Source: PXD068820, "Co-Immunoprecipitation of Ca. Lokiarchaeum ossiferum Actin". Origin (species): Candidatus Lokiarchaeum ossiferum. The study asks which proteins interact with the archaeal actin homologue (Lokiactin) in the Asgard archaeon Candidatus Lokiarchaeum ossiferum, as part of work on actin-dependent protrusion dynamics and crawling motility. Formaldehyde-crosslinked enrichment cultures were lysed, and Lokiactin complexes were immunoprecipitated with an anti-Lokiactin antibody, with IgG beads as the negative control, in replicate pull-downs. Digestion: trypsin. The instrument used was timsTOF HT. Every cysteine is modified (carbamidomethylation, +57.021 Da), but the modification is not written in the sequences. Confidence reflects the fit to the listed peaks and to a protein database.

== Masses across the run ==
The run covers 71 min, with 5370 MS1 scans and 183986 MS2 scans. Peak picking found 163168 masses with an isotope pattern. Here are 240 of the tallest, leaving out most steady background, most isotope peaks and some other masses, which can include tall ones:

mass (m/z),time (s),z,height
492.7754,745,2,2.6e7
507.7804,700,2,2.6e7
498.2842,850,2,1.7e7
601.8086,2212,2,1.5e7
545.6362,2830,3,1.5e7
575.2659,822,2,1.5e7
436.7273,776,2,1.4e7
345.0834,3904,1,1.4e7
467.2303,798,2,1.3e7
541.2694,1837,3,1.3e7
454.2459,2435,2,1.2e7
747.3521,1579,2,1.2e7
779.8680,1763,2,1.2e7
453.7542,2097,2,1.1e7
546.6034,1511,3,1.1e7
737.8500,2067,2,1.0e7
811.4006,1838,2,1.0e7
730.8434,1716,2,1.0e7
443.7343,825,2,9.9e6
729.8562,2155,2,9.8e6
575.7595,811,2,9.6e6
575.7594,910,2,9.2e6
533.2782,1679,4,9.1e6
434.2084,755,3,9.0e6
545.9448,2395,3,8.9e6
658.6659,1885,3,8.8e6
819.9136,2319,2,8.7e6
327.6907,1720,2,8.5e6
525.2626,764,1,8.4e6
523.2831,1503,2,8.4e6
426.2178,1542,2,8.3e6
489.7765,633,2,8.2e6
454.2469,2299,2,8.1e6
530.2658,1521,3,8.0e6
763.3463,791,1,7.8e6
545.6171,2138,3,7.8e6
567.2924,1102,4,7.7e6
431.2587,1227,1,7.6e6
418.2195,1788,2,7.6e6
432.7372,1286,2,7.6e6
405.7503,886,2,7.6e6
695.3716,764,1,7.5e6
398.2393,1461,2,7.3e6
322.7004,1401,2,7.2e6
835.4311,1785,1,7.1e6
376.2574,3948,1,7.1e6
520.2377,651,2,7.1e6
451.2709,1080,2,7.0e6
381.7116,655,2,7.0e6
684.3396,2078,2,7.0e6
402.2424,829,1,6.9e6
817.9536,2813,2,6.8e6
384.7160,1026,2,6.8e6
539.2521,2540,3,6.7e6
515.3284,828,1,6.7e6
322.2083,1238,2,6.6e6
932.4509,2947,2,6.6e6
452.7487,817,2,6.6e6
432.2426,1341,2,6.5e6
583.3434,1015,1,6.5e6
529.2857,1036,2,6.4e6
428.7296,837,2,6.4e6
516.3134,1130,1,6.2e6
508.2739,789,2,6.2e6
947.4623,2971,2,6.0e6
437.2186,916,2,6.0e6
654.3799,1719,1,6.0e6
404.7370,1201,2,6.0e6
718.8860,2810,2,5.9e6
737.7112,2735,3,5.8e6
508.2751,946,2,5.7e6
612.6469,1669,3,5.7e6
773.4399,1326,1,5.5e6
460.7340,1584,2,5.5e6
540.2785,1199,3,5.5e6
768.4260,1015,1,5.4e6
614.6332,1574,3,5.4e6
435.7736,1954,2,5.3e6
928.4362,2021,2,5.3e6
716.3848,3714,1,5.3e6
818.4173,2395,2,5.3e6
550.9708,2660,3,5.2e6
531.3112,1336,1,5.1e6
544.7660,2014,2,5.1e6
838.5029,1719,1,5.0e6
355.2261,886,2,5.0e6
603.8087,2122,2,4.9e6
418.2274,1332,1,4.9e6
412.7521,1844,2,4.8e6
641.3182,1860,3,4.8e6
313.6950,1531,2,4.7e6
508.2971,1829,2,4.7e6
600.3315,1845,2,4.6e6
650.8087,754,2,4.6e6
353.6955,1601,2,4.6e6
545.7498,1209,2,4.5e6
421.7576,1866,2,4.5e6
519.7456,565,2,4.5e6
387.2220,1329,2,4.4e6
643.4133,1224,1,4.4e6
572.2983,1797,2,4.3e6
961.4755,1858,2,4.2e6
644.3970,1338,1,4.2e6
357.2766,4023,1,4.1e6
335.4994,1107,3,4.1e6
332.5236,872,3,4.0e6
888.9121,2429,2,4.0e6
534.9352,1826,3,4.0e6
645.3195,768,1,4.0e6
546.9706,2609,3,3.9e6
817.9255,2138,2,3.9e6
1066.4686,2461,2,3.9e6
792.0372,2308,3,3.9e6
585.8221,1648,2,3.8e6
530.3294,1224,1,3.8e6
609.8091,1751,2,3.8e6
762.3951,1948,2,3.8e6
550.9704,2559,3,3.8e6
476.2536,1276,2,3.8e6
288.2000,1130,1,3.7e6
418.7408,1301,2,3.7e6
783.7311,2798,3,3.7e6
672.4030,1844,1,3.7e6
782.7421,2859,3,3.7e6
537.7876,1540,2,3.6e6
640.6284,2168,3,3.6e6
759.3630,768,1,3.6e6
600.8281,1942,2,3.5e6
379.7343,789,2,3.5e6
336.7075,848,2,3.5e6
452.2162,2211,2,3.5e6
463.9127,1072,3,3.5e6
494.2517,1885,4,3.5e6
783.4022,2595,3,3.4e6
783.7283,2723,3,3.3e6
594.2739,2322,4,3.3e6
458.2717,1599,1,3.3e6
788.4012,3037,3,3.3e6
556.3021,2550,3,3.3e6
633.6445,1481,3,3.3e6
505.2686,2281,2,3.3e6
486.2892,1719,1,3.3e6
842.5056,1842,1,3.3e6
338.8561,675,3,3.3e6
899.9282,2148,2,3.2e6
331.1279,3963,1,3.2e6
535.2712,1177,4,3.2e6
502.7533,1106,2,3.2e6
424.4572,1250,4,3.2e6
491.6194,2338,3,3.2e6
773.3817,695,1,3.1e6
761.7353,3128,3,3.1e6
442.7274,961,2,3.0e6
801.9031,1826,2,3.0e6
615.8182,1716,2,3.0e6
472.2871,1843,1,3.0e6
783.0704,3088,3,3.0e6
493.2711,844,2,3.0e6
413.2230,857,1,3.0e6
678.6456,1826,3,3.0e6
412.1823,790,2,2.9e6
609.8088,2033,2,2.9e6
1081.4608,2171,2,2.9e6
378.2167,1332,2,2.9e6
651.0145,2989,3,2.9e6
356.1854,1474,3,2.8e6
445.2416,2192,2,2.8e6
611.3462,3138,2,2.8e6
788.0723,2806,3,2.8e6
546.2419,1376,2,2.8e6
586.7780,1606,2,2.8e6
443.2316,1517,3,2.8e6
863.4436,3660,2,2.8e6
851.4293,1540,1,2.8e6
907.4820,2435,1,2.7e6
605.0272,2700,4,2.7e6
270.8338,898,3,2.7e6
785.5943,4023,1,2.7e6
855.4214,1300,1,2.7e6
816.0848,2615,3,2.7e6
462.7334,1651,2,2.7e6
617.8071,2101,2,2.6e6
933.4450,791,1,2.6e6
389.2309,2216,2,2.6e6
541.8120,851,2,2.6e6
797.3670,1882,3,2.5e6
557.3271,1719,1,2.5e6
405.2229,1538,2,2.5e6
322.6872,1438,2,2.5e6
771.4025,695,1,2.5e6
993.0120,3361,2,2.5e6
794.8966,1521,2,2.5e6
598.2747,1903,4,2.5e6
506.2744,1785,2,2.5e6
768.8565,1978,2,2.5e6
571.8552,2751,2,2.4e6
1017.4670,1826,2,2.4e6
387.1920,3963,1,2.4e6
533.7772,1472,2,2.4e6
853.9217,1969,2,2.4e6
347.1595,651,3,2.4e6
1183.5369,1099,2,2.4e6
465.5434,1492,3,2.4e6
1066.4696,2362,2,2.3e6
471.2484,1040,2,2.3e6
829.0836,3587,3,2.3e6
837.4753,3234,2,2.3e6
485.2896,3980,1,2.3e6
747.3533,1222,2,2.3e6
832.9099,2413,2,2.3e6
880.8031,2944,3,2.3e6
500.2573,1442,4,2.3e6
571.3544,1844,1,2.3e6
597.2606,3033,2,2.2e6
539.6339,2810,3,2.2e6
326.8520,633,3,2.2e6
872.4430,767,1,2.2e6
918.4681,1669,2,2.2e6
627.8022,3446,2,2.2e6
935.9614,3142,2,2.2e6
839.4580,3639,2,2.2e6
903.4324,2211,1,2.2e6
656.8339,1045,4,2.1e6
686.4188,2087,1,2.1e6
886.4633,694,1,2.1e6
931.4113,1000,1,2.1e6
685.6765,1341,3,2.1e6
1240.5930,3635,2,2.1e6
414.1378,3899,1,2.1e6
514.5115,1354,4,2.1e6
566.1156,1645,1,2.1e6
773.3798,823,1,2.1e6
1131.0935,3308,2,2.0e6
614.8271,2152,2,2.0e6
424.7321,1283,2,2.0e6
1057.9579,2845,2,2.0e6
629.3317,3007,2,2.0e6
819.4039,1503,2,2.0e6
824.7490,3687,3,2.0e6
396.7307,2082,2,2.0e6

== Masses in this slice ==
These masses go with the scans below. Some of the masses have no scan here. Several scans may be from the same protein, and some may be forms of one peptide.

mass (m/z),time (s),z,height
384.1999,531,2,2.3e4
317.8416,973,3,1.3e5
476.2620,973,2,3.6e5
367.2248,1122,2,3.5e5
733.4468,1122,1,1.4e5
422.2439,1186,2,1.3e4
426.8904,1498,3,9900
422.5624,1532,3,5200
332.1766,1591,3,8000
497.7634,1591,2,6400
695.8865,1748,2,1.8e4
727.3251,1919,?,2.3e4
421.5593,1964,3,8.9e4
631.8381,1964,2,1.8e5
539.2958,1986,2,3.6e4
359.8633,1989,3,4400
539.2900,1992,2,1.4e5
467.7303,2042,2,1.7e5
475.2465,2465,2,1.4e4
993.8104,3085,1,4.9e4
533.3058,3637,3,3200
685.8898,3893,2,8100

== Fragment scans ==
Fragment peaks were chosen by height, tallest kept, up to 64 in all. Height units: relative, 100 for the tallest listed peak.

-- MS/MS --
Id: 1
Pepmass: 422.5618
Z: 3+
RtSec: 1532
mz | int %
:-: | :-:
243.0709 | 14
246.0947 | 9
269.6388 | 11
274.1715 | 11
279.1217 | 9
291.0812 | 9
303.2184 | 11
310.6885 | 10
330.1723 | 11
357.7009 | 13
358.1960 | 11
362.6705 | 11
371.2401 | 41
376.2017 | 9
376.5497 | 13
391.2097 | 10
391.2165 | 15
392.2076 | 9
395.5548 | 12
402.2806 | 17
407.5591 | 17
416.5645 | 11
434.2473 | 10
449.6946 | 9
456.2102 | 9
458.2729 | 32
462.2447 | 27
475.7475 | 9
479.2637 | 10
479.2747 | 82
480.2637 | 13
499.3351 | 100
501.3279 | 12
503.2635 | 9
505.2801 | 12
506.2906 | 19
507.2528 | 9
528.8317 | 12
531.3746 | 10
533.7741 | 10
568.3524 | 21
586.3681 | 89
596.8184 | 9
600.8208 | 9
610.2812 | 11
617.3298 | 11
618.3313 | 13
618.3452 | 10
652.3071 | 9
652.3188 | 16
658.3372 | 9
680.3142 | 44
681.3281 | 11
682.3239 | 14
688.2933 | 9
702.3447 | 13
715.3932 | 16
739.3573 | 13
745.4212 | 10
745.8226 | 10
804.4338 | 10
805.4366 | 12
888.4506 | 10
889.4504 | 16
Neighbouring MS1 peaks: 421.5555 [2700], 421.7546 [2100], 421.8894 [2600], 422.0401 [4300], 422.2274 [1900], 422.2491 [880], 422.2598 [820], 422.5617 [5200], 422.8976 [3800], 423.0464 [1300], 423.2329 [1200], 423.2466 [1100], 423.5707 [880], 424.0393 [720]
Assigned peaks:
y2 +RK: 303.2184
y3 +V: 402.2806
y4 +P: 499.3351
y5 +S: 586.3681
y6 +W[Dioxidation]: 804.4338
b3 +RSF: 391.2097
b4 +A: 462.2447
b5 +W[Dioxidation]: 680.3142
y5-H2O: 568.3524
y8-NH3 2+: 503.2635
a4: 434.2473
a5: 652.3188
precursor-H2O 3+: 416.5645
Likeliest peptide: RSFAW[Dioxidation]SPVRK
Probability: 90%

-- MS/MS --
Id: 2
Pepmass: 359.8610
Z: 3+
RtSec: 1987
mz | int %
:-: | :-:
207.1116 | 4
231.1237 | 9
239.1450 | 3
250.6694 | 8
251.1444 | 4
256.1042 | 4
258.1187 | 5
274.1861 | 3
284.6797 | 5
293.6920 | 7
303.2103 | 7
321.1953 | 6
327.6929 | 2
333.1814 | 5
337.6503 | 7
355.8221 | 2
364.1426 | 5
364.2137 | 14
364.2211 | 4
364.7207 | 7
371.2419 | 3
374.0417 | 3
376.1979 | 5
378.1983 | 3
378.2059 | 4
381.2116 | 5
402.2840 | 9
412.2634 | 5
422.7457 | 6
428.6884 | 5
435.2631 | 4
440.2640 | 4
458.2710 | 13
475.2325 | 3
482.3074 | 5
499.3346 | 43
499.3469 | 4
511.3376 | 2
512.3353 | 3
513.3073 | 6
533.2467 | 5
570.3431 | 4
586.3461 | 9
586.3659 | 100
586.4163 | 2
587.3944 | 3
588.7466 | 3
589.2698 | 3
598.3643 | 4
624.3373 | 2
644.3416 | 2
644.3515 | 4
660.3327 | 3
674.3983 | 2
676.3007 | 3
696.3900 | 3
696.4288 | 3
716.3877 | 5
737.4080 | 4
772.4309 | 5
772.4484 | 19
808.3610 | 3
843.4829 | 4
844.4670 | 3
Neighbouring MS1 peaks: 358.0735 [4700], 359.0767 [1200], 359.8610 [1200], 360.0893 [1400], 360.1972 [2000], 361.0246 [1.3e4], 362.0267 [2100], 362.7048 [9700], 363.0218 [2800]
Relative to scan 1, this peptide measures about 188.10 Da lighter. Shared peaks include scan 1's y2, y3, y4 and y5.
Assigned peaks:
y2 +RK: 303.2103
y3 +V: 402.2840
y4 +P: 499.3346
y5 +S: 586.3659
y5 2+: 293.6920
y6 +W: 772.4484
y7 +A: 843.4829
b6: 676.3007
y4-NH3: 482.3074
y5-H2O 2+: 284.6797
a2: 207.1116
internal-SPVR: 440.2640
Likeliest peptide: SFAWSPVRK
Probability: 90%

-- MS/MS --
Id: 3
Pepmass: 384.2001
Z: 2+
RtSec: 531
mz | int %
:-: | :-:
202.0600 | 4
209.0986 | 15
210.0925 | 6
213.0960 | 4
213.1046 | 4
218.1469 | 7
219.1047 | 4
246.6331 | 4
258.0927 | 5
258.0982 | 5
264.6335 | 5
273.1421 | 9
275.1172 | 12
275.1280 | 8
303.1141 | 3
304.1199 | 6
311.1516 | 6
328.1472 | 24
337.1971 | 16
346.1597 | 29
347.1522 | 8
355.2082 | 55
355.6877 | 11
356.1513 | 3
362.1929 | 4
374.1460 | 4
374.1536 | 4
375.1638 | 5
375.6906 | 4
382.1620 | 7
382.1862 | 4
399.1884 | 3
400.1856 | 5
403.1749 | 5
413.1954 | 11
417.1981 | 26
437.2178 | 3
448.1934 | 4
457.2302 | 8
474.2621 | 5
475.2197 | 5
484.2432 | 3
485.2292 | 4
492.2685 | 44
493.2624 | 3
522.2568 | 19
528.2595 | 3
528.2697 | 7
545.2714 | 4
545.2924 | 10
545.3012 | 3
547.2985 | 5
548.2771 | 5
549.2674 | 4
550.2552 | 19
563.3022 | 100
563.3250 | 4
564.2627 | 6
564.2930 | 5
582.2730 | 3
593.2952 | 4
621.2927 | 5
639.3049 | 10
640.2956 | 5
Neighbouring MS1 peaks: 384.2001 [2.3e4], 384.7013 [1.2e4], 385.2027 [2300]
Assigned peaks:
y2 +AK: 218.1469
y3 +H: 355.2082
y4 +H: 492.2685
y4 2+: 246.6331
y5 +A: 563.3022
y6 2+ +F: 355.6877
b4: 413.1954
b5 +H: 550.2552
b6 +A: 621.2927
b6 2+: 311.1516
y3-H2O: 337.1971
a5: 522.2568
a6: 593.2952
precursor-NH3 2+: 375.6906
internal-AHH: 346.1597
internal-AHHA: 417.1981
Likeliest peptide: GFAHHAK
Probability: 99%

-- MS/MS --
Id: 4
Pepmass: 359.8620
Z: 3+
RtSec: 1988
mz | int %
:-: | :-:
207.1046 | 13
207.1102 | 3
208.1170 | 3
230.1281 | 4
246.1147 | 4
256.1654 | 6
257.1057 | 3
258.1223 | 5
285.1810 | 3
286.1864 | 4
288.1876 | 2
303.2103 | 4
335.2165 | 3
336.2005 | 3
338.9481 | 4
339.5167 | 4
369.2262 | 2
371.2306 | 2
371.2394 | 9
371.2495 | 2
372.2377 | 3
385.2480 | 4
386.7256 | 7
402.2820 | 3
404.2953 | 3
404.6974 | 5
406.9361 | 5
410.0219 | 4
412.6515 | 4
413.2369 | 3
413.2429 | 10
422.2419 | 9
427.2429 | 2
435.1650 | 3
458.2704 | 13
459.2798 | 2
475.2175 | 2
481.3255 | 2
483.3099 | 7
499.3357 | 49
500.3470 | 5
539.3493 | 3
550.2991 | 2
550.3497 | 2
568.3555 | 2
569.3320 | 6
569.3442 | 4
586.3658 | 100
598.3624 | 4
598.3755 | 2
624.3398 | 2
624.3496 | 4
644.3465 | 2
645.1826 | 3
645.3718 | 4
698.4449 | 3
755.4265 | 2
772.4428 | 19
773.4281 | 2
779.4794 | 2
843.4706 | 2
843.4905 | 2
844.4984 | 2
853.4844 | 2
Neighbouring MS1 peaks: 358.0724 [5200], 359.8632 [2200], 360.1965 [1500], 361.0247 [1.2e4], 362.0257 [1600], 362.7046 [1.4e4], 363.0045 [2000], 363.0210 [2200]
The same precursor as scan 2 and at about the same time. Recurring here: that scan's y2, y3, y4, y5, y6 and y7.
Assigned peaks:
y2 +RK: 303.2103
y3 +V: 402.2820
y4 +P: 499.3357
y5 +S: 586.3658
y6 +W: 772.4428
y6 2+: 386.7256
y7 +A: 843.4905
y7 2+: 422.2419
y2-NH3: 286.1864
y4-H2O: 481.3255
y5-H2O: 568.3555
y5-NH3: 569.3442
y6-NH3: 755.4265
y7-H2O 2+: 413.2429
a2: 207.1102
internal-AW-CO: 230.1281
internal-AW: 258.1223
y7 M+1: 844.4984
Likeliest peptide: SFAWSPVRK
Probability: 90%

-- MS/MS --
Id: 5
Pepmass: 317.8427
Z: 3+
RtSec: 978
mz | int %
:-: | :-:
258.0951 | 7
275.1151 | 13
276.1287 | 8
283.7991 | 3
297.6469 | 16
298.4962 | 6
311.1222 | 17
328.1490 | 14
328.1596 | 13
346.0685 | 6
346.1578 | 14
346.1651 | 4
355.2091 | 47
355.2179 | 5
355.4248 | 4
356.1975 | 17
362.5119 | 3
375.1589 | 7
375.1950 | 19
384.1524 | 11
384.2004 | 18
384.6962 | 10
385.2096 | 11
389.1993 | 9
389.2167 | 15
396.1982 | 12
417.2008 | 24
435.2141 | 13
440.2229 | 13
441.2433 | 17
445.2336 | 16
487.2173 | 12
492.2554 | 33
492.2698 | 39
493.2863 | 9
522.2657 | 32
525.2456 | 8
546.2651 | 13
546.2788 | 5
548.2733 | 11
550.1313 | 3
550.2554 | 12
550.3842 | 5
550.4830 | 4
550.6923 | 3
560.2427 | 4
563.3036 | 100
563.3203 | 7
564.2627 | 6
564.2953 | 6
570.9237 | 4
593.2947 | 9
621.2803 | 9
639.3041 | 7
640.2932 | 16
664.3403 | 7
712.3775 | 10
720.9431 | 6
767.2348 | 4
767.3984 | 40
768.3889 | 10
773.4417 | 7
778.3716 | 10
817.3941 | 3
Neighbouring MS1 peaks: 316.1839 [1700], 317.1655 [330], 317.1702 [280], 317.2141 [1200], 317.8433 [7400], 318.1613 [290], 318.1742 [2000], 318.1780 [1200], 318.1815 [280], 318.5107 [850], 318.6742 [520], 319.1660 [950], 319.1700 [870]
Relative to scan 3, the neutral mass is about 184.12 Da heavier. Shared peaks include that scan's y3, y4 and y5.
Assigned peaks:
y3 +HAK: 355.2091
y4 +H: 492.2698
y5 +A: 563.3036
y7 +GF: 767.3984
y7 2+: 384.2004
b4: 389.2167
y5-NH3: 546.2788
internal-AHH: 346.1651
internal-AHHA: 417.2008
Likeliest peptide: ALGFAHHAK
Probability: 90%

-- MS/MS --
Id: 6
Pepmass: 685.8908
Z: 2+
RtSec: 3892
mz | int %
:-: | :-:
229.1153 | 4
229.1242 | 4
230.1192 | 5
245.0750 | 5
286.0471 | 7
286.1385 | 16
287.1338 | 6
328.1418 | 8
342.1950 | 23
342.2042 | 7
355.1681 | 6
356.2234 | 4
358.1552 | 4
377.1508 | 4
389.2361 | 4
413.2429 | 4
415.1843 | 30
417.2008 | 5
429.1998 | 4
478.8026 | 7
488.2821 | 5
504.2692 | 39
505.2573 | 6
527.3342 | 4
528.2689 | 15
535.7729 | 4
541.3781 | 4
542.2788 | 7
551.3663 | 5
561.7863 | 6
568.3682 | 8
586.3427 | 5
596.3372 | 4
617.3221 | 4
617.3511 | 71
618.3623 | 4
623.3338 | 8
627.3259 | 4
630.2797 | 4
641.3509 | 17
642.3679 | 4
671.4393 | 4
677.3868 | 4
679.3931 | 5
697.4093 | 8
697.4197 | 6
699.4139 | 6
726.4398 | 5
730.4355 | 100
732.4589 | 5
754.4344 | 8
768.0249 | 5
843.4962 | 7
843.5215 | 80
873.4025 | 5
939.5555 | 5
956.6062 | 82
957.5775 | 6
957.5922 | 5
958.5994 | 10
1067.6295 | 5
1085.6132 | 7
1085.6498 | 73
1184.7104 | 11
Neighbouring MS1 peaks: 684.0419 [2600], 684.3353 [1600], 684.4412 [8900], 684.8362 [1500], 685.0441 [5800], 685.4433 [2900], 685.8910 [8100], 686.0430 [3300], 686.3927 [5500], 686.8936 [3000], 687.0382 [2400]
Assigned peaks:
y3 +LEK: 389.2361
y4 +D: 504.2692
y5 +I: 617.3511
y6 +I: 730.4355
y7 +L: 843.5215
y8 +L: 956.6062
y8 2+: 478.8026
y9 +E: 1085.6498
y10 +V: 1184.7104
b3 +DAV: 286.1385
b4 +E: 415.1843
b5 +L: 528.2689
b6 +L: 641.3509
b7 +I: 754.4344
y9-H2O: 1067.6295
b6-H2O: 623.3338
a7: 726.4398
precursor-NH3 2+: 677.3868
internal-VEL: 342.2042
internal-AVEL: 413.2429
Likeliest peptide: DAVELLIIDLEK
Probability: 99%

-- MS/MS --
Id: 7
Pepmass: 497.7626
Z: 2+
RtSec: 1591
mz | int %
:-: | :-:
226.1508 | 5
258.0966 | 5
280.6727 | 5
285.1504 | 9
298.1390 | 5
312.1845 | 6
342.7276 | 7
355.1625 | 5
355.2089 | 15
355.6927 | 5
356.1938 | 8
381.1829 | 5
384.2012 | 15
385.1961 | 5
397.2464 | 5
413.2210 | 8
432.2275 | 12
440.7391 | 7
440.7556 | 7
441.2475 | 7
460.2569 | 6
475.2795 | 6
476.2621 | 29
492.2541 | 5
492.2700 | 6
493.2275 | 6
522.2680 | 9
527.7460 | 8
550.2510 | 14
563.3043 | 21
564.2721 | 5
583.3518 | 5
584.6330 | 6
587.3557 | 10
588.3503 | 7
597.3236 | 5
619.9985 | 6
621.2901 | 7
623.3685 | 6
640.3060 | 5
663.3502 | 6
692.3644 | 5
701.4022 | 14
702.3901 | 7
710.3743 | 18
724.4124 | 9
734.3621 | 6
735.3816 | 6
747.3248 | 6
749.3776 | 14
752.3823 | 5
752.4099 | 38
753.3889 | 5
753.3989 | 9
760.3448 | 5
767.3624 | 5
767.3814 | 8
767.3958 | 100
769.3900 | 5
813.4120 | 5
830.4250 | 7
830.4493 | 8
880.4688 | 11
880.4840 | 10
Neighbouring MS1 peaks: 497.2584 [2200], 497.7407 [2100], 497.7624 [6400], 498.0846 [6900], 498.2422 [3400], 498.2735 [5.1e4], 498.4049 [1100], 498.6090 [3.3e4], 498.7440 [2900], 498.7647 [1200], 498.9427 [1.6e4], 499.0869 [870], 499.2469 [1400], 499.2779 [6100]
Compared with scan 5, this peptide measures about 43.00 Da heavier. Shared peaks include scan 5's y3, y4, y5, y7 and y7 2+. Moved by the same mass: scan 5's b4 to 432.2275.
Assigned peaks:
y3 +HAK: 355.2089
y4 +H: 492.2700
y5 +A: 563.3043
y6 +F: 710.3743
y6 2+: 355.6927
y7 +G: 767.3958
y7 2+: 384.2012
y8 +L: 880.4840
y8 2+: 440.7391
b3 +[Carbamyl]-ALG: 285.1504
b4 +F: 432.2275
internal-FAHH: 493.2275
Likeliest peptide: [Carbamyl]-ALGFAHHAK
Probability: 90%

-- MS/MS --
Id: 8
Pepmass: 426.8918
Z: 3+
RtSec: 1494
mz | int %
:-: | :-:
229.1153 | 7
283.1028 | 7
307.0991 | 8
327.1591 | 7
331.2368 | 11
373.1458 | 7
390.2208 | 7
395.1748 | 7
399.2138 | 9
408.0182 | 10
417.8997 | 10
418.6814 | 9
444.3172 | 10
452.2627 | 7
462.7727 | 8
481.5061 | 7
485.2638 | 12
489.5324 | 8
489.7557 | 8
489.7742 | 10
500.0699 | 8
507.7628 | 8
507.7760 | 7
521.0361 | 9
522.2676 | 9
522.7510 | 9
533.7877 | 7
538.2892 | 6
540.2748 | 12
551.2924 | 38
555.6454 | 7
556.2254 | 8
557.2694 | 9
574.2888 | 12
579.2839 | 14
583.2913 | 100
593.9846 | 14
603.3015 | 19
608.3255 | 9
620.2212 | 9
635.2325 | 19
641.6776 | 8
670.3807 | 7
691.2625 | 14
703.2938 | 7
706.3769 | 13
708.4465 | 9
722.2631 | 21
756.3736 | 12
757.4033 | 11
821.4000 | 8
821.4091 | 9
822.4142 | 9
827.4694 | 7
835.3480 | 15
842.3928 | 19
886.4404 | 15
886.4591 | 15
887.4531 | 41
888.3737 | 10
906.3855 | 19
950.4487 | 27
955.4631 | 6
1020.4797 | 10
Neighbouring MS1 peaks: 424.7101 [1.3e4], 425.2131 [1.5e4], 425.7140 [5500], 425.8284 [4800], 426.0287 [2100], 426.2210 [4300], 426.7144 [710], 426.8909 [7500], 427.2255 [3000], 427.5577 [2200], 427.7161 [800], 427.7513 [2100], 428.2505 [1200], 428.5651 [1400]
Assigned peaks:
y3 +AIK: 331.2368
y4 +L: 444.3172
y6 +M[Oxidation]D: 706.3769
y7 +D: 821.4091
y8 +E: 950.4487
y10 2+ +SK: 583.2913
b7: 835.3480
y7-CH4SO: 757.4033
y10-CH4SO 2+: 551.2924
y10-H2O 2+: 574.2888
b6-NH3: 703.2938
Likeliest peptide: ISKEDM[Oxidation]DLAIK
Probability: 99%

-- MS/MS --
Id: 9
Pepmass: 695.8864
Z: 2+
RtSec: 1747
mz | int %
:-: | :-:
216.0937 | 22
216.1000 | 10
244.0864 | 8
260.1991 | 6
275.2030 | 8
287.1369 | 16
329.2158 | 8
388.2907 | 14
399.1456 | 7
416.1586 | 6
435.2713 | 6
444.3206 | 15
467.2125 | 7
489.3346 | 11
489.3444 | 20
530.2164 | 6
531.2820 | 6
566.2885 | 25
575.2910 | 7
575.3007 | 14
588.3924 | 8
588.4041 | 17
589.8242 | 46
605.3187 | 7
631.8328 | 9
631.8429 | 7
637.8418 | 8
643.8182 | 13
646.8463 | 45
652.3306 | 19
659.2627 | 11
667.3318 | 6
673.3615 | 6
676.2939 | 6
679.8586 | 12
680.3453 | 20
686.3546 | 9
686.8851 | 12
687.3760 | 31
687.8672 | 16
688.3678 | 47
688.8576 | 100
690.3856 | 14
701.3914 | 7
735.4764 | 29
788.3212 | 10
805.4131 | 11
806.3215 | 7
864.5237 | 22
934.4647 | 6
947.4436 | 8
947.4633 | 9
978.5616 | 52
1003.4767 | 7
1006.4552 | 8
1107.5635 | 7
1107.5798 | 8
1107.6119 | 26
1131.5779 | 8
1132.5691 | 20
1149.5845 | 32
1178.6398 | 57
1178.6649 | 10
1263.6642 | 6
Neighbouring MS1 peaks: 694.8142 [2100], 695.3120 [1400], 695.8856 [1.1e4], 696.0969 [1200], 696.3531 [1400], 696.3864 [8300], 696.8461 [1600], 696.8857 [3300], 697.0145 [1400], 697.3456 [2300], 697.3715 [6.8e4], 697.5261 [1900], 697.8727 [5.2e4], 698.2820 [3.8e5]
Assigned peaks:
y2 +IK: 260.1991
y4 +LA: 444.3206
y6 +MD: 690.3856
y7 +D: 805.4131
y8 +E: 934.4647
y10 +SK: 1149.5845
y10 2+: 575.2910
y11 2+ +I: 631.8328
b3 +KIS: 329.2158
b6 +KED: 701.3914
b8 +MD: 947.4436
b10 +LA: 1131.5779
b10 2+: 566.2885
y6-NH3: 673.3615
y10-NH3: 1132.5691
precursor-H2O 2+: 686.8851
precursor-NH3 2+: 687.3760
Likeliest peptide: KISKEDMDLAIK
Probability: 99%

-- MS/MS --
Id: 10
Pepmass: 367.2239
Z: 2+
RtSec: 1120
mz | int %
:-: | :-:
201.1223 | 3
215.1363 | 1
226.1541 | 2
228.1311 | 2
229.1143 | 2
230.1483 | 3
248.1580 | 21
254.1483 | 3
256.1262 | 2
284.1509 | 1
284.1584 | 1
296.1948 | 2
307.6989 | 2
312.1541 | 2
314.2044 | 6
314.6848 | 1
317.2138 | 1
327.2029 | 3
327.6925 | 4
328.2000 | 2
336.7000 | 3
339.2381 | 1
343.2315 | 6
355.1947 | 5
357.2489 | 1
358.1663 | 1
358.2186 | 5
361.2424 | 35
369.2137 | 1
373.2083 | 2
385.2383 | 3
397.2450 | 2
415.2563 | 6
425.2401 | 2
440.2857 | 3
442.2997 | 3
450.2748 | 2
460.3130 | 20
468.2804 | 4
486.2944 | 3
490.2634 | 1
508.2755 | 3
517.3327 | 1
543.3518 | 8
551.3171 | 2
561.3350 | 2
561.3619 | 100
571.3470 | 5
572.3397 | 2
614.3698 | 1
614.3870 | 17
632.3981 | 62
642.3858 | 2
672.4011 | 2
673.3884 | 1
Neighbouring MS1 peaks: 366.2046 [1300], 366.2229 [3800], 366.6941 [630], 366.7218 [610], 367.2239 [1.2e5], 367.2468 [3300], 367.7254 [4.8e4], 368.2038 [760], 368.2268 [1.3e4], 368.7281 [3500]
Assigned peaks:
y2 +TK: 248.1580
y3 +L: 361.2424
y4 +V: 460.3130
y5 +T: 561.3619
y6 +A: 632.3981
b4: 373.2083
b5 +L: 486.2944
y2-H2O: 230.1483
y3-H2O: 343.2315
y4-H2O: 442.2997
y5-H2O: 543.3518
y6-H2O: 614.3870
y6-H2O 2+: 307.6989
b3-H2O: 256.1262
b4-H2O: 355.1947
b5-H2O: 468.2804
precursor-H2O 2+: 358.2186
internal-TV: 201.1223
internal-TVLT: 415.2563
Likeliest peptide: TATVLTK
Probability: 90%

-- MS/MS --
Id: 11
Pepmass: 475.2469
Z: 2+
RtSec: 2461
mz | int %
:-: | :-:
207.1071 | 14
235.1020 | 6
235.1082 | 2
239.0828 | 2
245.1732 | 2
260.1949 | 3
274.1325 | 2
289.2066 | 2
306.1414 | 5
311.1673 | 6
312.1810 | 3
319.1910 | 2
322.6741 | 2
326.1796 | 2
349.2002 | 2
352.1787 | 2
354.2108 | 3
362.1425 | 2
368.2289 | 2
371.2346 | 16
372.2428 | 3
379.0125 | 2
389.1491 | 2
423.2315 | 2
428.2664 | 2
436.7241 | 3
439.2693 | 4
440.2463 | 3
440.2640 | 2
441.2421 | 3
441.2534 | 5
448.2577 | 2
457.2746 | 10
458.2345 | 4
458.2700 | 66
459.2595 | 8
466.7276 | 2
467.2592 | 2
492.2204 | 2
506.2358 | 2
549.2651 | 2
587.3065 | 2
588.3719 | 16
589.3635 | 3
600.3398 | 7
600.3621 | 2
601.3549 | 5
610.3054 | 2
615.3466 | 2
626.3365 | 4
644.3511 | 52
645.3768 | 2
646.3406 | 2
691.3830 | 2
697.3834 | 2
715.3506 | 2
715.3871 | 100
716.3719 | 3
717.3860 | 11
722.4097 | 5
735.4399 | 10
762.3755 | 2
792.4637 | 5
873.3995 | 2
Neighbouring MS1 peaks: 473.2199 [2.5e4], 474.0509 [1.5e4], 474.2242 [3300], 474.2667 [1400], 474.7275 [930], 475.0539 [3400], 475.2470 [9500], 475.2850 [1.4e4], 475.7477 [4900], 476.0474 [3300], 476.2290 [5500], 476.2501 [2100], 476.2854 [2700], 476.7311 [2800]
Relative to scan 4, this peptide measures about 128.08 Da lighter. Shifted by that mass, divided by the ion's charge: that scan's y5 to 458.2700 (y4 here), y6 to 644.3511 (y5 here), y6 2+ to 322.6741 (y5 2+ here).
Assigned peaks:
y3 +PVR: 371.2346
y4 +S: 458.2700
y5 +W: 644.3511
y5 2+: 322.6741
y6 +A: 715.3871
b2 +SF: 235.1082
b3 +A: 306.1414
b4 +W: 492.2204
y3-NH3: 354.2108
y4-H2O: 440.2640
y4-NH3: 441.2421
y5-H2O: 626.3365
y6-H2O: 697.3834
precursor-NH3 2+: 466.7276
Likeliest peptide: SFAWSPVR
Probability: 95%

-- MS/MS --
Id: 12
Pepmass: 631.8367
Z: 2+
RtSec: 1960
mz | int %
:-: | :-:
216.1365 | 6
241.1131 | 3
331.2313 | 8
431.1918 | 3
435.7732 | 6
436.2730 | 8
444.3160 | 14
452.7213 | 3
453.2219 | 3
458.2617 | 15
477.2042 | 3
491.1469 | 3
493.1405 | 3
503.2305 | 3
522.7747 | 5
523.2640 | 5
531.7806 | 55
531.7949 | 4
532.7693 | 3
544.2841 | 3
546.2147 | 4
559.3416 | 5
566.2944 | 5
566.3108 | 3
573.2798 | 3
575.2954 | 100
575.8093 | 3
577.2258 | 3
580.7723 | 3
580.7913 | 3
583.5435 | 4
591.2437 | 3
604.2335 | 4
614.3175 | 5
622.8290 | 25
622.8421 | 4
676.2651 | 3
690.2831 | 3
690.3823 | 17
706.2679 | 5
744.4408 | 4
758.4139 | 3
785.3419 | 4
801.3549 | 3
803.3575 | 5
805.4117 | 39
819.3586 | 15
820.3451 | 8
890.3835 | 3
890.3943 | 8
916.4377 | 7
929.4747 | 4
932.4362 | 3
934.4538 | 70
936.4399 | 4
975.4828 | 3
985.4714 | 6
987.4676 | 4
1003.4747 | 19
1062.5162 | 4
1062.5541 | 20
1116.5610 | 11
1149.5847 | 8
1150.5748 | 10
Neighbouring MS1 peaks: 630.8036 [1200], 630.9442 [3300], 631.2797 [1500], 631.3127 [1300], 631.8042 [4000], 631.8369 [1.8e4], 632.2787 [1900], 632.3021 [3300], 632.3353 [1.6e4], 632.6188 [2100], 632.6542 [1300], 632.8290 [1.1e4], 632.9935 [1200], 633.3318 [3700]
Against scan 8, the neutral mass is about 15.99 Da lighter. Recurring here: that scan's y3 and y4. Shifted by that mass, divided by the ion's charge: scan 8's b7 to 819.3586, y6 to 690.3823, y7 to 805.4117, y8 to 934.4538, y10 2+ to 575.2954.
Assigned peaks:
y3 +AIK: 331.2313
y4 +L: 444.3160
y5 +D: 559.3416
y6 +M: 690.3823
y7 +D: 805.4117
y8 +E: 934.4538
y9 +K: 1062.5541
y9 2+: 531.7806
y10 +S: 1149.5847
y10 2+: 575.2954
b4: 458.2617
b5 +D: 573.2798
b7 +MD: 819.3586
b8 +L: 932.4362
b9 +A: 1003.4747
b10 +I: 1116.5610
y8-H2O: 916.4377
y9-H2O 2+: 522.7747
y9-NH3 2+: 523.2640
y10-H2O 2+: 566.2944
b7-H2O: 801.3549
b9-H2O: 985.4714
a9: 975.4828
precursor-H2O 2+: 622.8290
internal-EDMD: 491.1469
Likeliest peptide: ISKEDMDLAIK
Probability: 99%

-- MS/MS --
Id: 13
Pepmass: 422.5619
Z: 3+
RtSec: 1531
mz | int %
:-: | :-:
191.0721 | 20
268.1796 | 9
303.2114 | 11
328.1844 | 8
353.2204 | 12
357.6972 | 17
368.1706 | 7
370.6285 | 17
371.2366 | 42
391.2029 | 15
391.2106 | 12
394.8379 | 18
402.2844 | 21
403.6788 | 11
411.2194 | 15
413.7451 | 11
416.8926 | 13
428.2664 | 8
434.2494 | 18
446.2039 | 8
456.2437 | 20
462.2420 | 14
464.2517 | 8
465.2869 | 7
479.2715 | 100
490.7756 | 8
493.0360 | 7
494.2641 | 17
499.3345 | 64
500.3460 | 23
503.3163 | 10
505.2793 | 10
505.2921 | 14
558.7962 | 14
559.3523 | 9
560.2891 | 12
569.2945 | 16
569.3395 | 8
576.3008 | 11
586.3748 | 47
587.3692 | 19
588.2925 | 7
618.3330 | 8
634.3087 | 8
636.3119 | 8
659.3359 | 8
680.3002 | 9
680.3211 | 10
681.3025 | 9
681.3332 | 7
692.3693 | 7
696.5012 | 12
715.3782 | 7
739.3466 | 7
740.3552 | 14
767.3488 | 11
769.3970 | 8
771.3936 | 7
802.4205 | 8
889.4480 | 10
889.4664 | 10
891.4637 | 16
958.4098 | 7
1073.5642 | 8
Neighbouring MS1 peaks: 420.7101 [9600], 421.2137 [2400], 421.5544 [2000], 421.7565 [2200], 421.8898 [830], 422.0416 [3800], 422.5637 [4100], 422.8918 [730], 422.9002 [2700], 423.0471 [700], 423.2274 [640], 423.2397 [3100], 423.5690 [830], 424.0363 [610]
The same precursor as scan 1 and at about the same time. The peaks in common include scan 1's b3, b4, b5, y2, y3, y4 and y5.
Assigned peaks:
y2 +RK: 303.2114
y3 +V: 402.2844
y4 +P: 499.3345
y5 +S: 586.3748
b3 +RSF: 391.2106
b4 +A: 462.2420
b5 +W[Dioxidation]: 680.3211
b6 +S: 767.3488
b9 2+ +PVR: 560.2891
y5-NH3: 569.3395
a4: 434.2494
precursor-NH3 3+: 416.8926
Likeliest peptide: RSFAW[Dioxidation]SPVRK
Probability: 90%

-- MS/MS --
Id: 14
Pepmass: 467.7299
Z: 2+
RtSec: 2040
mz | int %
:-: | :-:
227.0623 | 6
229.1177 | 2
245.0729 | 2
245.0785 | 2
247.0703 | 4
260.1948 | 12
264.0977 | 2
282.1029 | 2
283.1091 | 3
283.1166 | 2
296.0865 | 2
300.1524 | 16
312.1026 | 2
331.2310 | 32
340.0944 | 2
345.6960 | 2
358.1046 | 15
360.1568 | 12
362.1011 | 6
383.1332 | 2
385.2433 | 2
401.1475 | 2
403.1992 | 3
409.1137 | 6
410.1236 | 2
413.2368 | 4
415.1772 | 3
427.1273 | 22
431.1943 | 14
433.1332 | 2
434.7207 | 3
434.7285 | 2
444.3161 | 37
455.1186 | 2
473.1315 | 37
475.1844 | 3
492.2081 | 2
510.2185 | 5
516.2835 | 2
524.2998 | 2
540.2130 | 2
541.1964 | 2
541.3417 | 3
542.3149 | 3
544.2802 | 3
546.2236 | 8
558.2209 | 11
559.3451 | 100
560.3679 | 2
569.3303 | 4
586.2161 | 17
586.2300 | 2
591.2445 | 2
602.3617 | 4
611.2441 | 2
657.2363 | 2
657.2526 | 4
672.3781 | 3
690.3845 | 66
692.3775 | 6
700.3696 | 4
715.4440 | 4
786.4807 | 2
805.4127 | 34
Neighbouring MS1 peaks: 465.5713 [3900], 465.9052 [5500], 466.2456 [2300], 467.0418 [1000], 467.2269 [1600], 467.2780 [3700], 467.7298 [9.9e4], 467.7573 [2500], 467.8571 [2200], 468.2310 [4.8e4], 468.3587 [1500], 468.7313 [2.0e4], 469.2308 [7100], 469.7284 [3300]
Relative to scan 12, the neutral mass is about 328.21 Da lighter. Recurring here: that scan's y3, y4, y5, y6 and y7.
Assigned peaks:
y2 +IK: 260.1948
y3 +A: 331.2310
y4 +L: 444.3161
y5 +D: 559.3451
y6 +M: 690.3845
y6 2+: 345.6960
y7 +D: 805.4127
b2 +ED: 245.0785
y5-H2O: 541.3417
y5-NH3: 542.3149
y6-H2O: 672.3781
b2-H2O: 227.0623
b3-H2O: 358.1046
b4-H2O: 473.1315
b5-H2O: 586.2161
b6-H2O: 657.2526
internal-DL: 229.1177
internal-DLA: 300.1524
internal-MDL: 360.1568
internal-DMD: 362.1011
internal-DLAI: 413.2368
internal-MDLA: 431.1943
internal-DMDL: 475.1844
Likeliest peptide: EDMDLAIK
Probability: 99%

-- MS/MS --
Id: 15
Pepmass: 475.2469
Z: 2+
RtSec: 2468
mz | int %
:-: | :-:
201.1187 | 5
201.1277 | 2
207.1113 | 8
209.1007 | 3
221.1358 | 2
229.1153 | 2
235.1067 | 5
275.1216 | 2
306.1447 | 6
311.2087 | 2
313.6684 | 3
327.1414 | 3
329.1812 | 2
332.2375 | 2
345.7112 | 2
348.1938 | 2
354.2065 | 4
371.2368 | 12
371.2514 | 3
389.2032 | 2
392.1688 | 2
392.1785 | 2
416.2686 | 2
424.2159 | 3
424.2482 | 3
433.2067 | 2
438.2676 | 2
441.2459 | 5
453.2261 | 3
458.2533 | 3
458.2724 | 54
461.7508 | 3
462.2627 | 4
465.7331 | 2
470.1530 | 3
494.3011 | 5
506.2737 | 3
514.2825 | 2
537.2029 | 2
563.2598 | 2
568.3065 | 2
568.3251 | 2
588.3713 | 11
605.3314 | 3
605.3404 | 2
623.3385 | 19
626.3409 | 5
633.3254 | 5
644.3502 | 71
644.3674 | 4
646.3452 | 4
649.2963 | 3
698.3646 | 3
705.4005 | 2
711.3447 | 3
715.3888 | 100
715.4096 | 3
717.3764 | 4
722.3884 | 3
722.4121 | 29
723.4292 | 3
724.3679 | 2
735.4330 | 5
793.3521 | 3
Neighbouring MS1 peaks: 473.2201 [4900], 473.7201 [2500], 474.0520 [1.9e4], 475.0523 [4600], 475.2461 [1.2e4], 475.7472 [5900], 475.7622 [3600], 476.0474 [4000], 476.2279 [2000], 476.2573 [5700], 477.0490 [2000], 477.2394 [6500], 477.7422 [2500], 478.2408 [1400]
Same precursor as scan 11 and at about the same time. Recurring here: that scan's b2, b3, y3, y4, y5 and y6.
Assigned peaks:
y3 +PVR: 371.2368
y4 +S: 458.2724
y5 +W: 644.3502
y6 +A: 715.3888
b2 +SF: 235.1067
b3 +A: 306.1447
y4-NH3: 441.2459
y5-H2O: 626.3409
y6-NH3: 698.3646
a2: 207.1113
Likeliest peptide: SFAWSPVR
Probability: 99%

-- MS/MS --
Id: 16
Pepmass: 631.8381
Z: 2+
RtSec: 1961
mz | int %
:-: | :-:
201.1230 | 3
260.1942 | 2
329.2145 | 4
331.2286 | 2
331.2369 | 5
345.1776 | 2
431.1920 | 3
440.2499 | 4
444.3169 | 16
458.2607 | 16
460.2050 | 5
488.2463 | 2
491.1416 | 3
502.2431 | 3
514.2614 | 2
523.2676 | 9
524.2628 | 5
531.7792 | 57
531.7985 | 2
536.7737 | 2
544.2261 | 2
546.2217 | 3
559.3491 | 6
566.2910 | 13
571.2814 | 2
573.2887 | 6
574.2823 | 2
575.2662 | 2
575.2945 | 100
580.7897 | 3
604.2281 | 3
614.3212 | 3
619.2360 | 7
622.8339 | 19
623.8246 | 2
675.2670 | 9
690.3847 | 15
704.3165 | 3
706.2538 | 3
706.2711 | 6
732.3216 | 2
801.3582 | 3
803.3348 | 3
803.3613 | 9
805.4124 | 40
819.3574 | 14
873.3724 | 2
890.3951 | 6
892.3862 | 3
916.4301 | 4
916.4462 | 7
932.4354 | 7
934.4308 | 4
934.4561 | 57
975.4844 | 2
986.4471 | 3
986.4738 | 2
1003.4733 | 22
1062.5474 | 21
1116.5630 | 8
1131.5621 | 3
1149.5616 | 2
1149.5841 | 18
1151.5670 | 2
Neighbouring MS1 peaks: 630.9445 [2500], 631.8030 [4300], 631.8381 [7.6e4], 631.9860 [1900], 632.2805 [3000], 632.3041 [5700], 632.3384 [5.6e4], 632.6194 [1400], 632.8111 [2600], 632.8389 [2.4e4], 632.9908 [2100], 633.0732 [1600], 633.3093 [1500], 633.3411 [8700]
The same precursor as scan 12 and at about the same time. The peaks in common include scan 12's y5, y6, y7, y8, y9, y9 2+, y10 and y10 2+.
Assigned peaks:
y2 +IK: 260.1942
y3 +A: 331.2369
y4 +L: 444.3169
y5 +D: 559.3491
y6 +M: 690.3847
y7 +D: 805.4124
y8 +E: 934.4561
y9 +K: 1062.5474
y9 2+: 531.7792
y10 +S: 1149.5841
y10 2+: 575.2945
b2 +IS: 201.1230
b3 +K: 329.2145
b4 +E: 458.2607
b5 +D: 573.2887
b6 +M: 704.3165
b7 +D: 819.3574
b8 +L: 932.4354
b9 +A: 1003.4733
b9 2+: 502.2431
b10 +I: 1116.5630
y8-H2O: 916.4462
y9-NH3 2+: 523.2676
y10-H2O: 1131.5621
y10-H2O 2+: 566.2910
b4-H2O: 440.2499
b9-NH3: 986.4471
a9: 975.4844
precursor-H2O 2+: 622.8339
internal-SKE: 345.1776
internal-SKED: 460.2050
internal-EDMD: 491.1416
Likeliest peptide: ISKEDMDLAIK
Probability: 99%

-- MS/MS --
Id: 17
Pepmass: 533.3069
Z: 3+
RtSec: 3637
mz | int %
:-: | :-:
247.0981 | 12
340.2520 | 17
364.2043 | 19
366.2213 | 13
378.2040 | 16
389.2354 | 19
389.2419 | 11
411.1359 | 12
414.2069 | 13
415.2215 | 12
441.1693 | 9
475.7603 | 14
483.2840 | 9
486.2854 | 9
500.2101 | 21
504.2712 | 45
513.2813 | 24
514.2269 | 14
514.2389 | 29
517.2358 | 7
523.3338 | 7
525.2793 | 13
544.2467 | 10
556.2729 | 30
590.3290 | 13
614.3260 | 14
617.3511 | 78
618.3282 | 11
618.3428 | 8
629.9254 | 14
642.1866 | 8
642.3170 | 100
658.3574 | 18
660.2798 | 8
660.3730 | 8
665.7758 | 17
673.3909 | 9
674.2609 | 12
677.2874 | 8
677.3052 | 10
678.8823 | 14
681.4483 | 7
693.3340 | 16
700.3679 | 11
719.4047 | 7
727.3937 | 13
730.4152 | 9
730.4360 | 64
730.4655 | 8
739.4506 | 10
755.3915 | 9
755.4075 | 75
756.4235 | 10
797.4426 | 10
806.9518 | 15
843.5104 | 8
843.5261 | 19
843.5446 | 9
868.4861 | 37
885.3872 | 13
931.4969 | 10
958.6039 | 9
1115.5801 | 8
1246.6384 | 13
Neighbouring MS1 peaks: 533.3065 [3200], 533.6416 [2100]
Compared with scan 6, this peptide measures about 227.13 Da heavier. Recurring here: scan 6's y3, y4, y5, y6 and y7. Moved by the same mass: that scan's b3 to 513.2813 (b5 here), b4 to 642.3170 (b6 here), b5 to 755.4075 (b7 here), b6 to 868.4861 (b8 here).
Assigned peaks:
y3 +LEK: 389.2419
y4 +D: 504.2712
y5 +I: 617.3511
y6 +I: 730.4360
y7 +L: 843.5261
b4: 414.2069
b5 +V: 513.2813
b6 +E: 642.3170
b7 +L: 755.4075
b7 2+: 378.2040
b8 +L: 868.4861
a6: 614.3260
Likeliest peptide: ARDAVELLIIDLEK
Probability: 99%

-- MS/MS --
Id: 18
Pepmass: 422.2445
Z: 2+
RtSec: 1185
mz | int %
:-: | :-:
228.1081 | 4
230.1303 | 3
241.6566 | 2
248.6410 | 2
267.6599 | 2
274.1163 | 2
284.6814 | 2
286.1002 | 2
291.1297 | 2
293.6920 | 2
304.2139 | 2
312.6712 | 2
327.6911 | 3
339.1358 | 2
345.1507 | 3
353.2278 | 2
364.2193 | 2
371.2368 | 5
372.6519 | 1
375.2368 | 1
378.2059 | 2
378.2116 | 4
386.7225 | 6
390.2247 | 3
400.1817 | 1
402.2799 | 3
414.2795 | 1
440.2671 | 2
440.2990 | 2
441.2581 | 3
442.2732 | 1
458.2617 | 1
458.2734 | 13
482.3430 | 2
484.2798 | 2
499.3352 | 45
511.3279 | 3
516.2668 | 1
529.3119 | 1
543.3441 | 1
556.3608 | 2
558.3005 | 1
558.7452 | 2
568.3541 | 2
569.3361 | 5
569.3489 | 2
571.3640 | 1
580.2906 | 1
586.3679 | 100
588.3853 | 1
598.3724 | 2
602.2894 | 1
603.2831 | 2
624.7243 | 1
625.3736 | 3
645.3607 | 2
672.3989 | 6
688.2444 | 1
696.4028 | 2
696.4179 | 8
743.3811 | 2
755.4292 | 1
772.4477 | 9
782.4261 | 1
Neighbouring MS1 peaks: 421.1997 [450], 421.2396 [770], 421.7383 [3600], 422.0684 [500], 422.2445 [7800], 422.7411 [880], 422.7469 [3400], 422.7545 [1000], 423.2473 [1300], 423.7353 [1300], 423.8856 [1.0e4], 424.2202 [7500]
Relative to scan 2, this peptide measures about 234.09 Da lighter. Shared peaks include scan 2's y3, y4, y5, y5 2+ and y6.
Assigned peaks:
y3 +VRK: 402.2799
y4 +P: 499.3352
y5 +S: 586.3679
y5 2+: 293.6920
y6 +W: 772.4477
y6 2+: 386.7225
b3 +AWS: 345.1507
y4-NH3 2+: 241.6566
y5-H2O: 568.3541
y5-NH3: 569.3361
y5-H2O 2+: 284.6814
y6-NH3: 755.4292
y6-NH3 2+: 378.2116
a2: 230.1303
internal-WS: 274.1163
internal-PVR: 353.2278
Likeliest peptide: AWSPVRK
Probability: 90%

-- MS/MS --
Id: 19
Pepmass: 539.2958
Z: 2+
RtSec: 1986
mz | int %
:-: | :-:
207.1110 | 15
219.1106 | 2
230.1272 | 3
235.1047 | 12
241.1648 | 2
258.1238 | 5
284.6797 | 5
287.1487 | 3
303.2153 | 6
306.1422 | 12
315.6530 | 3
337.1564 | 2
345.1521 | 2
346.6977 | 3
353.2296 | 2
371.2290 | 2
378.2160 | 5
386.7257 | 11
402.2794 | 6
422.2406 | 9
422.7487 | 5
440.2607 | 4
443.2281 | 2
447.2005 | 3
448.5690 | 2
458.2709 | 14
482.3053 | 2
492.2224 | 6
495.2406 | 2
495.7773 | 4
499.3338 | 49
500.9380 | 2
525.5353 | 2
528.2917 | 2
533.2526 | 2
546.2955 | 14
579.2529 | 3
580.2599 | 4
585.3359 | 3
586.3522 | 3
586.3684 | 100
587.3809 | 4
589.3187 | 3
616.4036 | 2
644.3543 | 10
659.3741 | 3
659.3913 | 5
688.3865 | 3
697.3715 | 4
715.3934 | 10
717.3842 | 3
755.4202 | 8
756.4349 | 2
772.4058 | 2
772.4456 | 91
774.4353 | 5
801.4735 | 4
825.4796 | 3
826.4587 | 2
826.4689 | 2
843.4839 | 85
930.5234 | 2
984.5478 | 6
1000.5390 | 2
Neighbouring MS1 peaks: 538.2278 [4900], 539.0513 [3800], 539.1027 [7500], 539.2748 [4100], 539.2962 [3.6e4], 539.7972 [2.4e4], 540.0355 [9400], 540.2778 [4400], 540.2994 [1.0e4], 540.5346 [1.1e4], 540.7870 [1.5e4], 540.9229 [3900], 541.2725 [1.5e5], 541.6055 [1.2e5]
Same neutral mass as scan 4, in a different charge state and at about the same time. Recurring here: that scan's y2, y3, y4, y5, y6, y6 2+, y7 and y7 2+.
Assigned peaks:
y2 +RK: 303.2153
y3 +V: 402.2794
y4 +P: 499.3338
y5 +S: 586.3684
y6 +W: 772.4456
y6 2+: 386.7257
y7 +A: 843.4839
y7 2+: 422.2406
y8 2+ +F: 495.7773
b2 +SF: 235.1047
b3 +A: 306.1422
b4 +W: 492.2224
b5 +S: 579.2529
y4-NH3: 482.3053
y5-H2O 2+: 284.6797
y6-NH3: 755.4202
y6-NH3 2+: 378.2160
y7-H2O: 825.4796
y7-NH3: 826.4587
a2: 207.1110
internal-FA: 219.1106
internal-AW-CO: 230.1272
internal-AW: 258.1238
internal-AWS: 345.1521
internal-PVR: 353.2296
internal-SPVR: 440.2607
Likeliest peptide: SFAWSPVRK
Probability: 99%

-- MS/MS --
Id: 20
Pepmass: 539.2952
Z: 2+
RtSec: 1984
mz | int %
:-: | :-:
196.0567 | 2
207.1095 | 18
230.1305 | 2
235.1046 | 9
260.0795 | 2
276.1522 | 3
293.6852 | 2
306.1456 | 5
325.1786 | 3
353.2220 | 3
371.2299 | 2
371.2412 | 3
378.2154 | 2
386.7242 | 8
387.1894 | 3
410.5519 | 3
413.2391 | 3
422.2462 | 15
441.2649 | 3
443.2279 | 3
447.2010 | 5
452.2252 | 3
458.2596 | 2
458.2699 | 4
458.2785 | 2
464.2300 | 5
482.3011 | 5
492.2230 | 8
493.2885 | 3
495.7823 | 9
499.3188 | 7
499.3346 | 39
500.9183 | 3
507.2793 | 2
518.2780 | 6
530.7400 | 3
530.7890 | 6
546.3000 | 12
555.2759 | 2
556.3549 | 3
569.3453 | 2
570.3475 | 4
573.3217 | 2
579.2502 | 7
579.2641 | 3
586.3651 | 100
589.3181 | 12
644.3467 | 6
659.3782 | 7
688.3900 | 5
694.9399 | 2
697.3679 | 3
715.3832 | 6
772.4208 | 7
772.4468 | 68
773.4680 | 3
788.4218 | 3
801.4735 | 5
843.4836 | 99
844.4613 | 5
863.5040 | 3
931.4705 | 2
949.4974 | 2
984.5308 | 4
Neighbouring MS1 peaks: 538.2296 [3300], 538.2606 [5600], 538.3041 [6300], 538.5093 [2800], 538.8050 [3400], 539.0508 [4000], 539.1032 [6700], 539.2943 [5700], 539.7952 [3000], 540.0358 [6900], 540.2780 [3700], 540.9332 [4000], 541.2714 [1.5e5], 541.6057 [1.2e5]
The same precursor as scan 19 and at about the same time. Shared peaks include scan 19's b5, y4, y5, y6, y6 2+, y7, y7 2+ and y8 2+.
Assigned peaks:
y4: 499.3346
y5 +S: 586.3651
y5 2+: 293.6852
y6 +W: 772.4468
y6 2+: 386.7242
y7 +A: 843.4836
y7 2+: 422.2462
y8 2+ +F: 495.7823
b2 +SF: 235.1046
b3 +A: 306.1456
b4 +W: 492.2230
b5 +S: 579.2502
b8 +PVR: 931.4705
y4-NH3: 482.3011
y5-NH3: 569.3453
y6-NH3 2+: 378.2154
y7-H2O 2+: 413.2391
a2: 207.1095
a4: 464.2300
precursor-NH3 2+: 530.7890
Likeliest peptide: SFAWSPVRK
Probability: 99%

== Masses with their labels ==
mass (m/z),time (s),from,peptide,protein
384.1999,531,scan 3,GFAHHAK,Archaeal histone A (A0ABY6HML1)
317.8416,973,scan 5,ALGFAHHAK,Archaeal histone A (A0ABY6HML1)
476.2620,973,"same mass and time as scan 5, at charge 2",ALGFAHHAK,Archaeal histone A (A0ABY6HML1)
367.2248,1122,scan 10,TATVLTK,Archaeal histone A (A0ABY6HML1)
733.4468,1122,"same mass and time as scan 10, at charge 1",TATVLTK,Archaeal histone A (A0ABY6HML1)
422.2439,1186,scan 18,AWSPVRK,Archaeal histone A (A0ABY6HML1)
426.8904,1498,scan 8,ISKEDM[Oxidation]DLAIK,Archaeal histone A (A0ABY6HML1)
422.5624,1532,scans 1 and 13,RSFAW[Dioxidation]SPVRK,Archaeal histone A (A0ABY6HML1)
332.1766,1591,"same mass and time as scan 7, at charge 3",[Carbamyl]-ALGFAHHAK,Archaeal histone A (A0ABY6HML1)
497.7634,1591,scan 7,[Carbamyl]-ALGFAHHAK,Archaeal histone A (A0ABY6HML1)
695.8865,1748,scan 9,KISKEDMDLAIK,Archaeal histone A (A0ABY6HML1)
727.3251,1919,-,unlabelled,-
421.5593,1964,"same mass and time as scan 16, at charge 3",ISKEDMDLAIK,Archaeal histone A (A0ABY6HML1)
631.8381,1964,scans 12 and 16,ISKEDMDLAIK,Archaeal histone A (A0ABY6HML1)
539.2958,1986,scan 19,SFAWSPVRK,Archaeal histone A (A0ABY6HML1)
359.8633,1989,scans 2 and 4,SFAWSPVRK,Archaeal histone A (A0ABY6HML1)
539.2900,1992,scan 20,SFAWSPVRK,Archaeal histone A (A0ABY6HML1)
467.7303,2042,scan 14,EDMDLAIK,Archaeal histone A (A0ABY6HML1)
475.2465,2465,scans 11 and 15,SFAWSPVR,Archaeal histone A (A0ABY6HML1)
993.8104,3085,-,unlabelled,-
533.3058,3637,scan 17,ARDAVELLIIDLEK,Archaeal histone A (A0ABY6HML1)
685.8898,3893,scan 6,DAVELLIIDLEK,Archaeal histone A (A0ABY6HML1)

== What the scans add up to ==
- Scans 1, 2, 3, 4, 5, 6, 7, 8, 9, 10, 11, 12, 13, 14, 15, 16, 17, 18, 19 and 20: 12 peptides of Archaeal histone A (NEF87_000915, A0ABY6HML1). These scans cover residues 6-15, 26-46, 48-56 and 59-70 of its 72 residues.